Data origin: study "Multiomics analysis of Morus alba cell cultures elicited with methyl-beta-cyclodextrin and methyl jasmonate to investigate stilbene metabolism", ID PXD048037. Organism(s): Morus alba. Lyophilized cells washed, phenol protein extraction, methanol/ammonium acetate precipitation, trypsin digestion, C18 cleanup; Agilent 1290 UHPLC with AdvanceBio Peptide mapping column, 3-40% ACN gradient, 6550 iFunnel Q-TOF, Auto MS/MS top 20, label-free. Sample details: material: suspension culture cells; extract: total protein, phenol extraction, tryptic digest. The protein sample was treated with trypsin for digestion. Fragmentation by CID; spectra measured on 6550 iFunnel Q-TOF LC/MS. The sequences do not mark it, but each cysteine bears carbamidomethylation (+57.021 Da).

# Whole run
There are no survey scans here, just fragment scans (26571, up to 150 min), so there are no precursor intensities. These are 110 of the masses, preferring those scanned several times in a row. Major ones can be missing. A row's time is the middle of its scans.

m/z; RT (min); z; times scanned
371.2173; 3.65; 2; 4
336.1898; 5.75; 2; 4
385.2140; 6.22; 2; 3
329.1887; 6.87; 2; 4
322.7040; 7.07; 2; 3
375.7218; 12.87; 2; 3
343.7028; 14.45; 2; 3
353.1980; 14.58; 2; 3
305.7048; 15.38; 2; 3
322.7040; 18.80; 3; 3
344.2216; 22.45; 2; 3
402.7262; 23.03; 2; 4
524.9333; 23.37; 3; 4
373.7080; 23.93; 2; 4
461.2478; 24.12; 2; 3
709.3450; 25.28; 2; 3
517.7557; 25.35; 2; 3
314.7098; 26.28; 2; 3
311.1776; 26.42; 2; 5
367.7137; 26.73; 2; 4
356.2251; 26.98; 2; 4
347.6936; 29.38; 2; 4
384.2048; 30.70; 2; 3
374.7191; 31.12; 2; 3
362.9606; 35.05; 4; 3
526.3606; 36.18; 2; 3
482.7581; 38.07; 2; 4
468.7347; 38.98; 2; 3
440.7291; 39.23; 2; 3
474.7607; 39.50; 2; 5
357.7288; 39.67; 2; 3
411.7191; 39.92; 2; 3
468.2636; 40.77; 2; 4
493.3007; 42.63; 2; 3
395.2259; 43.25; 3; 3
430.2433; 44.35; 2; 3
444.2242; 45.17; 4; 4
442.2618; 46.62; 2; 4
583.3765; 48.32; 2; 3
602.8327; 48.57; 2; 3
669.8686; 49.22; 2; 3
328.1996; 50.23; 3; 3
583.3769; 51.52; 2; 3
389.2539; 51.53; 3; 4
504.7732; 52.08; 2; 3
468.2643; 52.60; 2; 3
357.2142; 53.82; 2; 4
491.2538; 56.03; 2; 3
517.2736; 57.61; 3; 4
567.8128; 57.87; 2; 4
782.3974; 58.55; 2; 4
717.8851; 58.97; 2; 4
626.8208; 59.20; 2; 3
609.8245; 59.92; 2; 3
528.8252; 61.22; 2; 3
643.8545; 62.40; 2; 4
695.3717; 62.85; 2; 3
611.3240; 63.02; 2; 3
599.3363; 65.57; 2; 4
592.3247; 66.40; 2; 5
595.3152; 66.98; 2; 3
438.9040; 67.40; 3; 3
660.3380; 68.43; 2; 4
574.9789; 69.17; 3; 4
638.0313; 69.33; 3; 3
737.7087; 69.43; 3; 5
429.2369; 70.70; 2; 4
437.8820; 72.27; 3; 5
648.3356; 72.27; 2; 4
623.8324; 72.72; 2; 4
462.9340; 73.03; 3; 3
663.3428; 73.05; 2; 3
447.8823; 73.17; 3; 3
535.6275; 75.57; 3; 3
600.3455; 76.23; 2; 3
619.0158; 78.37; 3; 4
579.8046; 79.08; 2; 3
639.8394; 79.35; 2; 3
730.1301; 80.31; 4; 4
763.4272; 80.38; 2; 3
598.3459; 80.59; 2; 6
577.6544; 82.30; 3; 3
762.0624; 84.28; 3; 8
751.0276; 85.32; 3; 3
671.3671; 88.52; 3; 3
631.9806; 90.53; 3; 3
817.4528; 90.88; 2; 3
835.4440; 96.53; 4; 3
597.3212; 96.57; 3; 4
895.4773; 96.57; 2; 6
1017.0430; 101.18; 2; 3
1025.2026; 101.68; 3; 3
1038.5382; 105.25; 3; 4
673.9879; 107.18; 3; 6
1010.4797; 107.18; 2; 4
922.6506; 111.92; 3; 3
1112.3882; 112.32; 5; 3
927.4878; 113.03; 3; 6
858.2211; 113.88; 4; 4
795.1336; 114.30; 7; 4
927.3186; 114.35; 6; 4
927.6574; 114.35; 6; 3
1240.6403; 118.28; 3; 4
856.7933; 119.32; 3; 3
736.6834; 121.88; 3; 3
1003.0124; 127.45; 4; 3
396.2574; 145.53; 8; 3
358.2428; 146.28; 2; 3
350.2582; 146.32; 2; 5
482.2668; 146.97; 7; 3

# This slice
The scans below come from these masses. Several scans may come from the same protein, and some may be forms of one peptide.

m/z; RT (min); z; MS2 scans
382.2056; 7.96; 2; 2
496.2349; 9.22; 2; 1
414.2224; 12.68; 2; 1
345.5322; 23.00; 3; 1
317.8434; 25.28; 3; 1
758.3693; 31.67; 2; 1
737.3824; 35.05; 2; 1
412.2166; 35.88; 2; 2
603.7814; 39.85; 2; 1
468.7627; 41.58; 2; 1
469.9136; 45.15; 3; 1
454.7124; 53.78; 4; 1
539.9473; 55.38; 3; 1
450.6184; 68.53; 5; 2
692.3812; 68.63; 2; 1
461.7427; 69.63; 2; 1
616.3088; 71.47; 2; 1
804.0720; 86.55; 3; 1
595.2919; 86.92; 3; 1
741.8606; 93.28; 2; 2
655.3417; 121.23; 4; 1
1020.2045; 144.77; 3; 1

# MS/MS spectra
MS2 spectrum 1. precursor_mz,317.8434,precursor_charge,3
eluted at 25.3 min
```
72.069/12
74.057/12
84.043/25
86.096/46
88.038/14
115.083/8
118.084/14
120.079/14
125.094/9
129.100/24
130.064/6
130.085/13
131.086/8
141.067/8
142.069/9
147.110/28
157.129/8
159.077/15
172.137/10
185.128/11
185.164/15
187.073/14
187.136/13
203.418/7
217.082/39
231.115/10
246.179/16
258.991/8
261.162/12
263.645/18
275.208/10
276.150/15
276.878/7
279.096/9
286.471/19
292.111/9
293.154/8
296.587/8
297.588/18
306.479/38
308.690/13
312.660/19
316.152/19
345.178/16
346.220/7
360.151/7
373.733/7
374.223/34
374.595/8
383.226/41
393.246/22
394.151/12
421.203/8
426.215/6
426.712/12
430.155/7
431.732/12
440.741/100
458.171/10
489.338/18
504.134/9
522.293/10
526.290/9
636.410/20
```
Peptide: ADEFTLKK 99%
What each peak is: immonium E-H2O 84.043, immonium L/I 86.096, immonium D 88.038, immonium F 120.079, y1-NH3 130.085, y1 147.110, a2 159.077, b2 187.073, y2 275.208, y6-H2O(2+) 374.223, y6(2+) 383.226, y7-H2O(2+) 431.732, y7(2+) 440.741, y4 489.338, y5 636.410

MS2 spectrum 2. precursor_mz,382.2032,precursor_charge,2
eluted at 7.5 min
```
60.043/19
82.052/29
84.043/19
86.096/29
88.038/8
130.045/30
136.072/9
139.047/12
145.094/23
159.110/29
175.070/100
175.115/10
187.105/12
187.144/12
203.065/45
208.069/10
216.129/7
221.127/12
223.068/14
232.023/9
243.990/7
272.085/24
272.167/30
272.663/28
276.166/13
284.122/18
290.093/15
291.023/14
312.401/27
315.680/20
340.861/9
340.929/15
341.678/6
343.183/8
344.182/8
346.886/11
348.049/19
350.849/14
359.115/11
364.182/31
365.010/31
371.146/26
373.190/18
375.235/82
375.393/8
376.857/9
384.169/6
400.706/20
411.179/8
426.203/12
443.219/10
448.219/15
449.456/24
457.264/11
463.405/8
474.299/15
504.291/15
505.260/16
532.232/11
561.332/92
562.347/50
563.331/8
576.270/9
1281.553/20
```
Peptide: DSSVVTR 90%
What each peak is: immonium S 60.043, a1 88.038, a2 175.070, y1 175.115, b2 203.065, b3-H2O 272.085, y5-H2O(2+) 272.167, y5-NH3(2+) 272.663, y2 276.166, b3 290.093, y6-H2O(2+) 315.680, parent-H2O(2+) 373.190, y3 375.235, y4 474.299, y5 561.332

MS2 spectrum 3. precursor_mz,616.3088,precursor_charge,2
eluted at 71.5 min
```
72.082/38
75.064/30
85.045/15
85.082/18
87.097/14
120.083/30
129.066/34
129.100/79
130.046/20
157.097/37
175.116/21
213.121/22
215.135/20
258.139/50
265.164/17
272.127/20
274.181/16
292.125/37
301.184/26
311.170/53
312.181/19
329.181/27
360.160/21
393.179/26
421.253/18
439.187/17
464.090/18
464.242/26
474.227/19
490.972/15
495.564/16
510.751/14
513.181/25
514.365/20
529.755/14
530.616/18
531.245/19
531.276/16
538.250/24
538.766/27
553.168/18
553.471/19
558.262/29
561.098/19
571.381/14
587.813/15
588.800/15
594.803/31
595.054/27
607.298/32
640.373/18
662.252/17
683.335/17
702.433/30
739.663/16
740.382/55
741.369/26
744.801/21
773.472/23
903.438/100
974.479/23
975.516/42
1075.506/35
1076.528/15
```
Peptide: GVTAYGFDFVR 99%
What each peak is: immonium V 72.082, immonium F 120.083, a2 129.100, b2 157.097, y1 175.116, a4 301.184, b4-H2O 311.170, b4 329.181, internal-TAYG 393.179, y3 421.253, b5-H2O 474.227, y9-NH3(2+) 529.755, parent-H2O(2+) 607.298, y6 740.382, y7 903.438, y8 974.479, y9 1075.506

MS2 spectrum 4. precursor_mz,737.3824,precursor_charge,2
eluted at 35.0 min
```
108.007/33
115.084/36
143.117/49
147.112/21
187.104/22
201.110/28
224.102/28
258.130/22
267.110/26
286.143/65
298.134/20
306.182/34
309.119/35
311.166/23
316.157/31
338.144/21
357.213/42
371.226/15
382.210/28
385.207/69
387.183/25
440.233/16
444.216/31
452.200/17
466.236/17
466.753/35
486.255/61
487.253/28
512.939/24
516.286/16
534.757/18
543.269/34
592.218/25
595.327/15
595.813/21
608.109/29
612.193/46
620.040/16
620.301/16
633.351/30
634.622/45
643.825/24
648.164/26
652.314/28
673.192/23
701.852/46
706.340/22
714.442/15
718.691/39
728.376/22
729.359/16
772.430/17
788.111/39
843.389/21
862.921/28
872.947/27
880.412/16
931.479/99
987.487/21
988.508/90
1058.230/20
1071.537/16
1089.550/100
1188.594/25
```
Peptide: AVDVTGPGGSSLQGTK 90%
What each peak is: a2 143.117, y1 147.112, b3 286.143, a4 357.213, b4 385.207, b5 486.255, b6 543.269, y6 633.351, y14-NH3(2+) 643.825, y15(2+) 701.852, parent-H2O(2+) 728.376, y10 931.479, y11 988.508, y12-H2O 1071.537, y12 1089.550

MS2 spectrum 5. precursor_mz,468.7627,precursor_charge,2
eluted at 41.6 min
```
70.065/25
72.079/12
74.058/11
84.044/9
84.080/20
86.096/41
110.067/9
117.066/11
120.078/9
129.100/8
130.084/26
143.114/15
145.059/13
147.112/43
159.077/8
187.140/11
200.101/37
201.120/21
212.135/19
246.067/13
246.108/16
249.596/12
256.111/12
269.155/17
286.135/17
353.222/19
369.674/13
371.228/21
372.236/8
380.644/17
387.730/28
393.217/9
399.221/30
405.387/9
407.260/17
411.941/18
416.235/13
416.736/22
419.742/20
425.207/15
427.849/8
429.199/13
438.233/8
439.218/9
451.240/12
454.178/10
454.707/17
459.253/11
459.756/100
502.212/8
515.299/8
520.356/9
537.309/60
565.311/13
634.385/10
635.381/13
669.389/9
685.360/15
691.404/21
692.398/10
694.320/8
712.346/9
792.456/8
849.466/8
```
Peptide: SGTGNIFIK 99%
What each peak is: immonium T 74.058, immonium K-NH3 84.080, immonium L/I 86.096, a2 117.066, immonium F 120.078, y1-H2O 129.100, y1-NH3 130.084, b2 145.059, y1 147.112, b3 246.108, y7-H2O(2+) 387.730, y3 407.260, y8-H2O(2+) 416.235, y8-NH3(2+) 416.736, parent-H2O(2+) 459.756, y4 520.356, y5 634.385, y6 691.404, y7 792.456, y8 849.466

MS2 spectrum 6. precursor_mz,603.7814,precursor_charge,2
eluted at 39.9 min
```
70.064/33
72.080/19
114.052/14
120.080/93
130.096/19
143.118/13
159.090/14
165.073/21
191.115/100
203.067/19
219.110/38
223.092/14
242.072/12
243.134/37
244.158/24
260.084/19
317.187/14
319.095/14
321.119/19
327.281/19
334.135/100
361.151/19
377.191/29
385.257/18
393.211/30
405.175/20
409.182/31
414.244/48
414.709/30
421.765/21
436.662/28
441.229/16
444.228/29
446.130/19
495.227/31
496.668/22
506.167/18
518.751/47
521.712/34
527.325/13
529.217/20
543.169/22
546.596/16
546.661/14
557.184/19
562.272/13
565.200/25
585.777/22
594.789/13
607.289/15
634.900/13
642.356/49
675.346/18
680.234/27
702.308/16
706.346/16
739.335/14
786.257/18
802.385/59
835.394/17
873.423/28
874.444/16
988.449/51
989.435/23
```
Peptide: FADACDIPAAR 99%
What each peak is: immonium P 70.064, immonium F 120.080, a2 191.115, b2 219.110, b3 334.135, b4 405.175, y4 414.244, y5 527.325, b5 565.200, y6 642.356, b6 680.234, y7 802.385, y8 873.423, y9 988.449

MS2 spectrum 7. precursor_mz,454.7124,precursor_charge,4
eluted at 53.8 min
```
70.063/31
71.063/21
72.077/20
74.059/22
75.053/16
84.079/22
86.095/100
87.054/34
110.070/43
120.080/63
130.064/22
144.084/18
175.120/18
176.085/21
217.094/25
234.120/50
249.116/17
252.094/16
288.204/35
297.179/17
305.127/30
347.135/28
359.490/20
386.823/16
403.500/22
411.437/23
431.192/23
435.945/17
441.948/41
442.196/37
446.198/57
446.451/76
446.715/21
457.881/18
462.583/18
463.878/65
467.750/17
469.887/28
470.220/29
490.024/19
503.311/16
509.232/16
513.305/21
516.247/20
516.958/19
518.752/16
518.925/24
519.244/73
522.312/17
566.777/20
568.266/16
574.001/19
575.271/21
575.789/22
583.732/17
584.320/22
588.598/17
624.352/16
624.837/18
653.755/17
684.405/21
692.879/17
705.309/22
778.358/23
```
Peptide: NFFEEHLHTDEEIR 60%
What each peak is: immonium T 74.059, immonium L/I 86.095, a1 87.054, immonium H 110.070, immonium F 120.080, y1 175.120, a2 234.120, y2 288.204, y11(3+) 469.887, y11(3+) iso1 470.220, internal-EEHL 509.232, y9-NH3(2+) 566.777

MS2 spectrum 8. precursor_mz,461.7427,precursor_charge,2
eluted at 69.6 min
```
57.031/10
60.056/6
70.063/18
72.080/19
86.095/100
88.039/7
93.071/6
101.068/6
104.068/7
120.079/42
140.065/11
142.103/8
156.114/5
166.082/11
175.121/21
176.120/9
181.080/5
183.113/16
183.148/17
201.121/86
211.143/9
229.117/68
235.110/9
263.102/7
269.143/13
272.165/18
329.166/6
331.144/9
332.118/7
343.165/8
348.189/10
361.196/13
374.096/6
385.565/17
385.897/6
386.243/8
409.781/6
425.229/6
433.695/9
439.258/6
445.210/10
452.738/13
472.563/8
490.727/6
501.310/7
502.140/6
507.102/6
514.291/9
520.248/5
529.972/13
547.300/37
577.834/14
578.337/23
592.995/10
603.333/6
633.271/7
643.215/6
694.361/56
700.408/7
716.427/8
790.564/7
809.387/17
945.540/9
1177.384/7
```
Peptide: LDFSVWR 95%
What each peak is: immonium V 72.080, immonium L/I 86.095, immonium D 88.039, immonium F 120.079, y1 175.121, a2 201.121, b2 229.117, internal-DF 263.102, a3 348.189, y2 361.196, b4-H2O 445.210, parent-H2O(2+) 452.738, y4 547.300, y5 694.361, y6 809.387

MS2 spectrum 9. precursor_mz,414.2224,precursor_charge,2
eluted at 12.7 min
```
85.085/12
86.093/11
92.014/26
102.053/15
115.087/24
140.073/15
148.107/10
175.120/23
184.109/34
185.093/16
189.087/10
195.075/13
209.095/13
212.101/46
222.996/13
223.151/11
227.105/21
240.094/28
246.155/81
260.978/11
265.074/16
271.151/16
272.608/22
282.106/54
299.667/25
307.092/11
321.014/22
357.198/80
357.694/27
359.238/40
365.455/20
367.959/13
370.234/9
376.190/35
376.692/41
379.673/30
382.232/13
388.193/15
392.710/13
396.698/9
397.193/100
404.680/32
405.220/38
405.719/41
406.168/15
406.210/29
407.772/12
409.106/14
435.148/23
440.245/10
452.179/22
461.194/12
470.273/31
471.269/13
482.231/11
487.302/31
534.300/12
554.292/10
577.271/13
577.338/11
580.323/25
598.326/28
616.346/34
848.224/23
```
Peptide: NPEQLAR 99%
What each peak is: immonium L/I 86.093, y1 175.120, a2 184.109, b2-NH3 195.075, b2 212.101, y2 246.155, y5-H2O(2+) 299.667, y6(2+) 357.198, y3 359.238, parent-H2O(2+) 405.220, b4-NH3 452.179, y4-NH3 470.273, y4 487.302, y5-H2O 598.326, y5 616.346

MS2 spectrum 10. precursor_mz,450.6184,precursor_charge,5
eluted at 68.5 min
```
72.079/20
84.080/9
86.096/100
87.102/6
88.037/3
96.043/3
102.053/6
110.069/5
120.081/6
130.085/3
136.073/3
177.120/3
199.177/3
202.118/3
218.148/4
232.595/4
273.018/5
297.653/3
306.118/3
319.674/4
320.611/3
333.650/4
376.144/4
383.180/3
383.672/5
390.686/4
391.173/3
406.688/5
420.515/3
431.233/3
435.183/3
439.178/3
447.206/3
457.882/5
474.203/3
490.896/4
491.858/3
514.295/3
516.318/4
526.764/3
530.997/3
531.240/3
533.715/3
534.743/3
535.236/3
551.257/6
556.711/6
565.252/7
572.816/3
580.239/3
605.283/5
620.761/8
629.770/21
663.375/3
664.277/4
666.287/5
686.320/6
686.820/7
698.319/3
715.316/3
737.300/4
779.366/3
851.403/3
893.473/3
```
Peptide: LGEHNIDVLEGNEQFINAAK + a potassium ion in place of a proton (+37.956 Da) (site open) 40%
What each peak is: immonium V 72.079, immonium K-NH3 84.080, immonium L/I 86.096, immonium H 110.069, immonium F 120.081, y1-NH3 130.085, y4(2+) 202.118, y2 218.148, parent-NH3(5+) 447.206, y5 516.318, b5 551.257, y10(2+) 565.252, y11-H2O(2+) 620.761, y11(2+) 629.770, y6 663.375, y12(2+) 686.320, y12(2+) iso1 686.820, b7 779.366

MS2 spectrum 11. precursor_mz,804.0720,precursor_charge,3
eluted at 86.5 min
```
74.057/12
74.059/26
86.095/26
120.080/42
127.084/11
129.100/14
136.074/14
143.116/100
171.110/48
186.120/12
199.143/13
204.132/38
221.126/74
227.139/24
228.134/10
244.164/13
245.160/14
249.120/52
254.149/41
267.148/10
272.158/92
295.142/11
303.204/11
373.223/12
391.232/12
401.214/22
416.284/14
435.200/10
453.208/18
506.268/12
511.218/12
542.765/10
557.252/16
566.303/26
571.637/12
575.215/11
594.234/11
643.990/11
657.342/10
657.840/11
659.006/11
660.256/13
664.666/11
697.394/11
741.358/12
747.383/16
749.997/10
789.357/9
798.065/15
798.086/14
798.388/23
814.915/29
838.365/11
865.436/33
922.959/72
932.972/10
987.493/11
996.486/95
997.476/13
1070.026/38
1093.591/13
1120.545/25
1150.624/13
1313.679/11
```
Peptide: GITFFDTSDIYGPHTNEVLVGK 99%
What each peak is: y1(2+) 74.059, immonium L/I 86.095, immonium F 120.080, immonium Y 136.074, a2 143.116, b2 171.110, y2 204.132, internal-TF-CO 221.126, a3 244.164, internal-TF 249.120, b3-H2O 254.149, internal-FF-CO 267.148, b3 272.158, internal-FF 295.142, y3 303.204, b4-H2O 401.214, y4 416.284, internal-TFFD 511.218, b5 566.303, y12(2+) 657.342, y12(2+) iso1 657.840, parent-H2O(3+) 798.065, parent-NH3(3+) 798.388, y15(2+) 814.915, y16(2+) 865.436, y17(2+) 922.959, y18-H2O(2+) 987.493, y18(2+) 996.486, y19(2+) 1070.026, y10 1093.591, y20(2+) 1120.545, y11 1150.624, y12 1313.679

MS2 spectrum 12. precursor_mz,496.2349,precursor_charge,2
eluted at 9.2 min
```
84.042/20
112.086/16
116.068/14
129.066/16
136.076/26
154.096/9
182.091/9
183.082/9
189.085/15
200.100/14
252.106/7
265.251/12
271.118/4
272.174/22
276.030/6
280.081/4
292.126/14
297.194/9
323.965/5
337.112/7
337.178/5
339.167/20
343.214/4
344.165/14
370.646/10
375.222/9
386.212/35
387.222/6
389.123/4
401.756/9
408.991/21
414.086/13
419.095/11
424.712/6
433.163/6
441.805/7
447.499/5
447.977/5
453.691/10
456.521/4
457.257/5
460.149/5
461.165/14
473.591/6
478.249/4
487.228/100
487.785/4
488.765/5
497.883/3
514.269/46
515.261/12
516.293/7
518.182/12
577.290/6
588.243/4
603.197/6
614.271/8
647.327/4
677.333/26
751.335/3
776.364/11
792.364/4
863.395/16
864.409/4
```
Peptide: QADYGANPR 99%
What each peak is: immonium R-NH3 112.086, internal-GA 129.066, immonium Y 136.076, b2-H2O 182.091, b2 200.100, y2 272.174, internal-YGA 292.126, y6(2+) 339.167, y3 386.212, y4 457.257, b4-NH3 461.165, parent-H2O(2+) 487.228, y5 514.269, b5-NH3 518.182, b6-H2O 588.243, y6 677.333, y7 792.364, y8 863.395

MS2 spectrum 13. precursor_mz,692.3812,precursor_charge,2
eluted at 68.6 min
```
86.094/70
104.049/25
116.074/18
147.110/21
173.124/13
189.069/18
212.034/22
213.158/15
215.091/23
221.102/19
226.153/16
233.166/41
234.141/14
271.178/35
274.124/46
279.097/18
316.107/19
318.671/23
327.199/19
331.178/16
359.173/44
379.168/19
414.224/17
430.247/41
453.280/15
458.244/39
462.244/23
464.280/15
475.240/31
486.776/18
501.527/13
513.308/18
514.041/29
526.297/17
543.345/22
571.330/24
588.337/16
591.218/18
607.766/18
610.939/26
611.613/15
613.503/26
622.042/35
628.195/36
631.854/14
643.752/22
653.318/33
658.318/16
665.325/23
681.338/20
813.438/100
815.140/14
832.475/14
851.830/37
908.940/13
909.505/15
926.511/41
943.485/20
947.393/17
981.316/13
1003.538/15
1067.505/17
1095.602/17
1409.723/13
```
Peptide: GGMIVLPAGIYHR 90%
What each peak is: immonium L/I 86.094, a4 331.178, b4 359.173, a5 430.247, b5 458.244, y3 475.240, y9(2+) 513.308, b6 571.330, y4 588.337, y7 813.438, b10 909.505, y8 926.511

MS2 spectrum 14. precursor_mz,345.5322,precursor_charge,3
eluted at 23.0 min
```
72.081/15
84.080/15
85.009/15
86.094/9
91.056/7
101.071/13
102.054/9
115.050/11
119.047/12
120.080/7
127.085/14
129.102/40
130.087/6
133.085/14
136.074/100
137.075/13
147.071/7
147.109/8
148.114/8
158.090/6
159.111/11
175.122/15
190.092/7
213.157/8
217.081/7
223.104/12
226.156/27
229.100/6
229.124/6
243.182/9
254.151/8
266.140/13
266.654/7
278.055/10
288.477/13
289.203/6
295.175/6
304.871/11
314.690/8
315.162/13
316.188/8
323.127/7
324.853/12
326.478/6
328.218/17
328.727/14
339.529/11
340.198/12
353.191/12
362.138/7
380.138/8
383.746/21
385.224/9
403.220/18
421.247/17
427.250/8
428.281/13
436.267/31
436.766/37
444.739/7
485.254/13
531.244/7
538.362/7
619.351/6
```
Peptide: YSEVKPALK 90%
What each peak is: immonium V 72.081, immonium K-NH3 84.080, immonium L/I 86.094, immonium E 102.054, y1-H2O 129.102, y1-NH3 130.087, immonium Y 136.074, immonium Y iso1 137.075, a2 223.104, parent-H2O(3+) 339.529, b3-H2O 362.138, b3 380.138, y7-H2O(2+) 383.746, y4 428.281, y8(2+) 436.267, b8(2+) 444.739

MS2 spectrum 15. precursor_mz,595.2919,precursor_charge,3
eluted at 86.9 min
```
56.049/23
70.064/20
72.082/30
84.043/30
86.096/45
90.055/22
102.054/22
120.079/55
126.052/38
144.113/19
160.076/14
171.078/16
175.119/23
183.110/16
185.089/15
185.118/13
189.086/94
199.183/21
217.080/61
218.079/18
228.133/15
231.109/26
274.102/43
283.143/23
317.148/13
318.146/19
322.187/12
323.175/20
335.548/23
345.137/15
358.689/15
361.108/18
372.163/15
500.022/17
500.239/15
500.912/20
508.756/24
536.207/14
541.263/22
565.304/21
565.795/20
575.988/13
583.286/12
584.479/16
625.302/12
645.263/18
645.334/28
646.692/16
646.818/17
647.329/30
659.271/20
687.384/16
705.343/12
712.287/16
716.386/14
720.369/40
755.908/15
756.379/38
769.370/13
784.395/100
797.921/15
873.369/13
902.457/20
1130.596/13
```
Peptide: SEGAFYLNWAVHSFR 99%
What each peak is: immonium V 72.082, immonium E-H2O 84.043, immonium L/I 86.096, immonium E 102.054, immonium F 120.079, y1 175.119, a2 189.086, b2 217.080, internal-LN 228.133, b3 274.102, y2 322.187, y5(2+) 323.175, b4 345.137, y6(2+) 358.689, internal-NWA 372.163, y8-NH3(2+) 500.239, y8(2+) 508.756, y9(2+) 565.304, y5 645.334, y10(2+) 646.818, y6 716.386, y11(2+) 720.369, y13(2+) 784.395, y7 902.457

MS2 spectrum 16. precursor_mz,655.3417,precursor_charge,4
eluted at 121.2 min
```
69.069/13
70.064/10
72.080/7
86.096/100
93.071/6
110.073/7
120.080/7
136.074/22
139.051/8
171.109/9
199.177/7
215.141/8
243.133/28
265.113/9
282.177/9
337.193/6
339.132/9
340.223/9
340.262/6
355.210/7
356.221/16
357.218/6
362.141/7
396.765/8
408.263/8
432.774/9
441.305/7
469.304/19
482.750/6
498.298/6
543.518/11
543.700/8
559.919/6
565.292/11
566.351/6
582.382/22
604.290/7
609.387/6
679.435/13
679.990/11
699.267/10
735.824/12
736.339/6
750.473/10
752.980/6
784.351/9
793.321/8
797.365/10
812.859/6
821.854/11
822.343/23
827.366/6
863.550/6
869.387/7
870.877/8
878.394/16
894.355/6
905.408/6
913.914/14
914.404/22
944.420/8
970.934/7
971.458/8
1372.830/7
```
Peptide: IELLLPIAIGDYTDFFSSMHHAK 99%
What each peak is: immonium P 70.064, immonium L/I 86.096, immonium H 110.073, immonium F 120.080, immonium Y 136.074, a2 215.141, b2 243.133, y3 355.210, b3 356.221, a4 441.305, b4 469.304, b5 582.382, b6 679.435, y12(2+) 735.824, y7 797.365, y14-H2O(2+) 812.859, y14(2+) 821.854, b8 863.550, y15-H2O(2+) 869.387, y15(2+) 878.394, y16-NH3(2+) 905.408, y16(2+) 913.914

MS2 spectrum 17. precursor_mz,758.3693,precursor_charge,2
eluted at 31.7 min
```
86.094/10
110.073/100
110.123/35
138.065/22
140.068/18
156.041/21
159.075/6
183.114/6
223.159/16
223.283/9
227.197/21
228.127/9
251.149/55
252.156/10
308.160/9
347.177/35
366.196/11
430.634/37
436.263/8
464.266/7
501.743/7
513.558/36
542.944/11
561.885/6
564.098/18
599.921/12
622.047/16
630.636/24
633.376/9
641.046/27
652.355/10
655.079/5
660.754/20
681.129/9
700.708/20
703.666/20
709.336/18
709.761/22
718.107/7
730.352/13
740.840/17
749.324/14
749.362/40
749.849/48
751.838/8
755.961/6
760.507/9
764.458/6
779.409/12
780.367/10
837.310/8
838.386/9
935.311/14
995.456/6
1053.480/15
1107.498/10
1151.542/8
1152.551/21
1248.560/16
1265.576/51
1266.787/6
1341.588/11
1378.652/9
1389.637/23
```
Peptide: HLNVGGTGAGGGESFR 99%
What each peak is: immonium L/I 86.094, immonium H 110.073, a2 223.159, b2 251.149, b3-H2O 347.177, a4 436.263, b4 464.266, y7 709.336, parent-H2O(2+) 749.362, parent-NH3(2+) 749.849, y8 780.367, y11 995.456, b13 1107.498, y13 1151.542, y14-NH3 1248.560, y14 1265.576, y15 1378.652

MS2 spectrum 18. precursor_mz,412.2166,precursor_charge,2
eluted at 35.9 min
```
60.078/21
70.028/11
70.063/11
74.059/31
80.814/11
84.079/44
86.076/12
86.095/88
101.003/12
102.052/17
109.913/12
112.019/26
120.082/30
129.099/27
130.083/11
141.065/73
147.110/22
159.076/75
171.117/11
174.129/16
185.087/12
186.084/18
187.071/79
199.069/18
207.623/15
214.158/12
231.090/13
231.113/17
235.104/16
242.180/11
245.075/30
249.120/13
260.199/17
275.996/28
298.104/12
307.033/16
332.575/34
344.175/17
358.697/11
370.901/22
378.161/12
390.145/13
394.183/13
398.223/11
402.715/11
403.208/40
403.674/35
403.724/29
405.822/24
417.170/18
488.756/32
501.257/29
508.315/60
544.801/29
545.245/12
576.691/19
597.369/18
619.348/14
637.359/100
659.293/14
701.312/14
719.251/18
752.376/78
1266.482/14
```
Compared with scan 1, the neutral mass is about 128.09 Da lighter. Shared peaks include that scan's b2 and y1. Moved by the same mass: that scan's y5 to 508.315 (y4 here).
Peptide: ADEFTLK 99%
What each peak is: immonium T 74.059, immonium L/I 86.095, immonium F 120.082, y1 147.110, a2 159.076, b2 187.071, y2 260.199, b3-H2O 298.104, parent-H2O(2+) 403.208, y4 508.315, y5-H2O 619.348, y5 637.359, b6-H2O 659.293, y6 752.376

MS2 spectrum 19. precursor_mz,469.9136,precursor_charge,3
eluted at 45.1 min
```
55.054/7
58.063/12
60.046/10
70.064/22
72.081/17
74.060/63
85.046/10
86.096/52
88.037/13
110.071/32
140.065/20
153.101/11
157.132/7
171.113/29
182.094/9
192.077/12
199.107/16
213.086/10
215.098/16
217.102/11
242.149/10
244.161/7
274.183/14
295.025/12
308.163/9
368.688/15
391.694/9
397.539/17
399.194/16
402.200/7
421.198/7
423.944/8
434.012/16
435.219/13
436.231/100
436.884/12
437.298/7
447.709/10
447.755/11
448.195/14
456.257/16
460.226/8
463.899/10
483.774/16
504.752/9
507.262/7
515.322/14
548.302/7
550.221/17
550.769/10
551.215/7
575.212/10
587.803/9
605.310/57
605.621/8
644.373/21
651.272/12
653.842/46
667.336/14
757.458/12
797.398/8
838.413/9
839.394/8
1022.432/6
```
Peptide: TPS(fo)EAHLEQIVR 85%
What each peak is: immonium P 70.064, immonium V 72.081, a1 74.060, immonium L/I 86.096, immonium H 110.071, a2 171.113, b2 199.107, internal-PS(fo) 213.086, internal-QI 242.149, y2 274.183, y11(3+) 436.231, y7(2+) 447.755, y4 515.322, internal-PS(fo)EAH 550.221, y10(2+) 605.310, y5 644.373, b6 651.272, y11(2+) 653.842, y6 757.458

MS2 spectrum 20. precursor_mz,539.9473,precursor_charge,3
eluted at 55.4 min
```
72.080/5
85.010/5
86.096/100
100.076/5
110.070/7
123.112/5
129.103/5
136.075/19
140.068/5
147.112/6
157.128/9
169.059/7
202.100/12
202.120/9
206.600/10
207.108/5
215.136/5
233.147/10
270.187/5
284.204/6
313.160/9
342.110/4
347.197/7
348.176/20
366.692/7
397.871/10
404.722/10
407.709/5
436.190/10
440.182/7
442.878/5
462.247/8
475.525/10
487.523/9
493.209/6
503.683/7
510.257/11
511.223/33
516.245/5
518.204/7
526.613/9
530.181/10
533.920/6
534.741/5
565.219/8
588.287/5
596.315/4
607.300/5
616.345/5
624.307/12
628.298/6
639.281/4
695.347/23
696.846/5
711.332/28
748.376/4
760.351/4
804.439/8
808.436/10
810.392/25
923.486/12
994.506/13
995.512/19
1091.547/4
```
Peptide: HTSNALALVNSYAEK 99%
What each peak is: immonium V 72.080, immonium L/I 86.096, immonium H 110.070, y1-H2O 129.103, immonium Y 136.075, y1 147.112, y3 347.197, b7(2+) 348.176, b8(2+) 404.722, b4 440.182, y8(2+) 462.247, b5-H2O 493.209, y4 510.257, b5 511.223, a6 596.315, b6 624.307, b7 695.347, y6 711.332, b8 808.436, y7 810.392, y8 923.486, y9 994.506, b11-NH3 1091.547

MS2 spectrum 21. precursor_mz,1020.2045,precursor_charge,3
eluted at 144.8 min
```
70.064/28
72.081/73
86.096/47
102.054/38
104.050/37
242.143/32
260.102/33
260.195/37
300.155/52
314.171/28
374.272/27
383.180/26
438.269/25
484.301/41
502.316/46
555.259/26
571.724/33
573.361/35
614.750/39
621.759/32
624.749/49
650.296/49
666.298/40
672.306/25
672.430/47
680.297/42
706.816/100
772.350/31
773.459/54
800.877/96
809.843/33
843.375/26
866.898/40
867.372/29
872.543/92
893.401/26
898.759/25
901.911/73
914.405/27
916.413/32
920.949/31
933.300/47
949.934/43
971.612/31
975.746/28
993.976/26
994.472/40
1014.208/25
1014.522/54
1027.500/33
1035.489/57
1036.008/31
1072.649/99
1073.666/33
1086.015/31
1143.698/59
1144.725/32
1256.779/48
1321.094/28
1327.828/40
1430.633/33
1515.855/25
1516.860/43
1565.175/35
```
Peptide: YMQQHNEVELSALGMAIATVVTVAEILK 99%
What each peak is: immonium V 72.081, immonium L/I 86.096, immonium E 102.054, immonium M 104.050, y2 260.195, internal-VAE 300.155, internal-AEI 314.171, y4 502.316, b9-NH3(2+) 571.724, y5 573.361, y6 672.430, b11(2+) 680.297, b12-H2O(2+) 706.816, b13(2+) 772.350, b14(2+) 800.877, y8 872.543, b16-NH3(2+) 893.401, b16(2+) 901.911, b17-NH3(2+) 949.934, y9 971.612, b18(2+) 993.976, b18(2+) iso1 994.472, parent-H2O(3+) 1014.208, parent-NH3(3+) 1014.522, b19-H2O(2+) 1035.489, y10 1072.649, y11 1143.698, y12 1256.779, y13 1327.828, b12 1430.633, y15 1515.855, y15 iso1 1516.860

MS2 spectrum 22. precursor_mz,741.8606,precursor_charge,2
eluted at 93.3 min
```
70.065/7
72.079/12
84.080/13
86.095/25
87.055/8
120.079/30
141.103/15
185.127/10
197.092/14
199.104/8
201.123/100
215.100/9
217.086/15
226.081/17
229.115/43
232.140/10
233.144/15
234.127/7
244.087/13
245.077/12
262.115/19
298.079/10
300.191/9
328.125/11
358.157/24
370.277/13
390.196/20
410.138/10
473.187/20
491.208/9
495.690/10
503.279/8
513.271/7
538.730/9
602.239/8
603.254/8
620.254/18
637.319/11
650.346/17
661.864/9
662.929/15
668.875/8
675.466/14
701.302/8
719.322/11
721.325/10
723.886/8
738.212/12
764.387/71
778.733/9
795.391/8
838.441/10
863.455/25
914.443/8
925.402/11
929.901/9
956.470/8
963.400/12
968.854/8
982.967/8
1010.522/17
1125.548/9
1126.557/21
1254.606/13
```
Peptide: DLEDFVNFINEK 99%
What each peak is: immonium V 72.079, immonium K-NH3 84.080, immonium L/I 86.095, immonium N 87.055, immonium F 120.079, a2 201.123, b2 229.115, internal-NF 262.115, b3 358.157, y3 390.196, b4 473.187, internal-EDFV 491.208, y4 503.279, b5-H2O 602.239, b5 620.254, y5 650.346, b6-H2O 701.302, b6 719.322, y6 764.387, y7 863.455, b8-NH3 963.400, y8 1010.522, y9 1125.548, y10 1254.606

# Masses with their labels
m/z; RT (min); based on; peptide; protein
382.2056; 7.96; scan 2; DSSVVTR; Fumarylacetoacetase (W9QM42)
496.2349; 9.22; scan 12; QADYGANPR; 21 kDa protein (W9RGV6)
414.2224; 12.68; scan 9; NPEQLAR; 21 kDa protein (W9RGV6)
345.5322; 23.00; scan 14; YSEVKPALK; a variant or close relative of 5-methyltetrahydropteroyltriglutamate--homocysteine S-methyltransferase (W9R640)
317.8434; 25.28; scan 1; ADEFTLKK; protein disulfide-isomerase (W9R6P5)
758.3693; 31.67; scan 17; HLNVGGTGAGGGESFR; 21 kDa protein (W9RGV6)
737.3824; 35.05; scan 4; AVDVTGPGGSSLQGTK; Glycine-rich protein 2 (W9SMZ6)
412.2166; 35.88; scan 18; ADEFTLK; protein disulfide-isomerase (W9R6P5)
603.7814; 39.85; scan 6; FADACDIPAAR; Acetolactate synthase (W9R5V6)
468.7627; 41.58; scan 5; SGTGNIFIK; Polyadenylate-binding protein (W9SEC5)
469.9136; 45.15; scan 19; TPS(fo)EAHLEQIVR; Acetolactate synthase (W9R5V6)
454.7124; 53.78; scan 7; NFFEEHLHTDEEIR (uncertain); Acireductone dioxygenase (W9SLZ2), if the peptide is right
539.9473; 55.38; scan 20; HTSNALALVNSYAEK; 21 kDa protein (W9RGV6)
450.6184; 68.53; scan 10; LGEHNIDVLEGNEQFINAAK with a potassium ion in place of a proton (+37.956 Da); the site is not settled (only a guess); Trypsin (P00761) of Sus scrofa, a contaminant, if the peptide is right
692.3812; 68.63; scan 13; GGMIVLPAGIYHR; Acireductone dioxygenase (W9SLZ2)
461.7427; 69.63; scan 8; LDFSVWR; Acetolactate synthase (W9R5V6)
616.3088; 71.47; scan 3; GVTAYGFDFVR; a variant or close relative of 5-methyltetrahydropteroyltriglutamate--homocysteine S-methyltransferase (W9R640)
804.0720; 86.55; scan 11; GITFFDTSDIYGPHTNEVLVGK; Putative aldo-keto reductase 1 (W9RQW4)
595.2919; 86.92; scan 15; SEGAFYLNWAVHSFR; a variant or close relative of 5-methyltetrahydropteroyltriglutamate--homocysteine S-methyltransferase (W9R640)
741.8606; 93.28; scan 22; DLEDFVNFINEK; protein disulfide-isomerase (W9R6P5)
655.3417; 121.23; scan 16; IELLLPIAIGDYTDFFSSMHHAK; Fumarylacetoacetase (W9QM42)
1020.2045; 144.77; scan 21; YMQQHNEVELSALGMAIATVVTVAEILK; DNA/RNA-binding protein Alba-like domain-containing protein (W9QSY7)

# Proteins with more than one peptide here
- Scans 1, 18 and 22: 3 peptides of protein disulfide-isomerase (L484_001906, W9R6P5, Morus notabilis). These scans cover residues 239-250 and 346-353 of its 360 residues.
- Scans 2 and 16: 2 peptides of Fumarylacetoacetase (L484_013629, W9QM42, Morus notabilis). These scans cover residues 125-147 and 322-328 of its 428 residues.
- Scans 3, 14 and 15: 3 peptides of 5-methyltetrahydropteroyltriglutamate--homocysteine S-methyltransferase (L484_009365, W9R640, Morus notabilis) or of its close relatives.
- Scans 6, 8 and 19: 3 peptides of Acetolactate synthase (L484_001099, W9R5V6, Morus notabilis). These scans cover residues 278-289, 431-437 and 600-610 of its 666 residues.
- Scans 9, 12, 17 and 20: 4 peptides of 21 kDa protein (L484_011998, W9RGV6, Morus notabilis). These scans cover residues 73-79, 102-110, 138-153 and 199-213 of its 216 residues.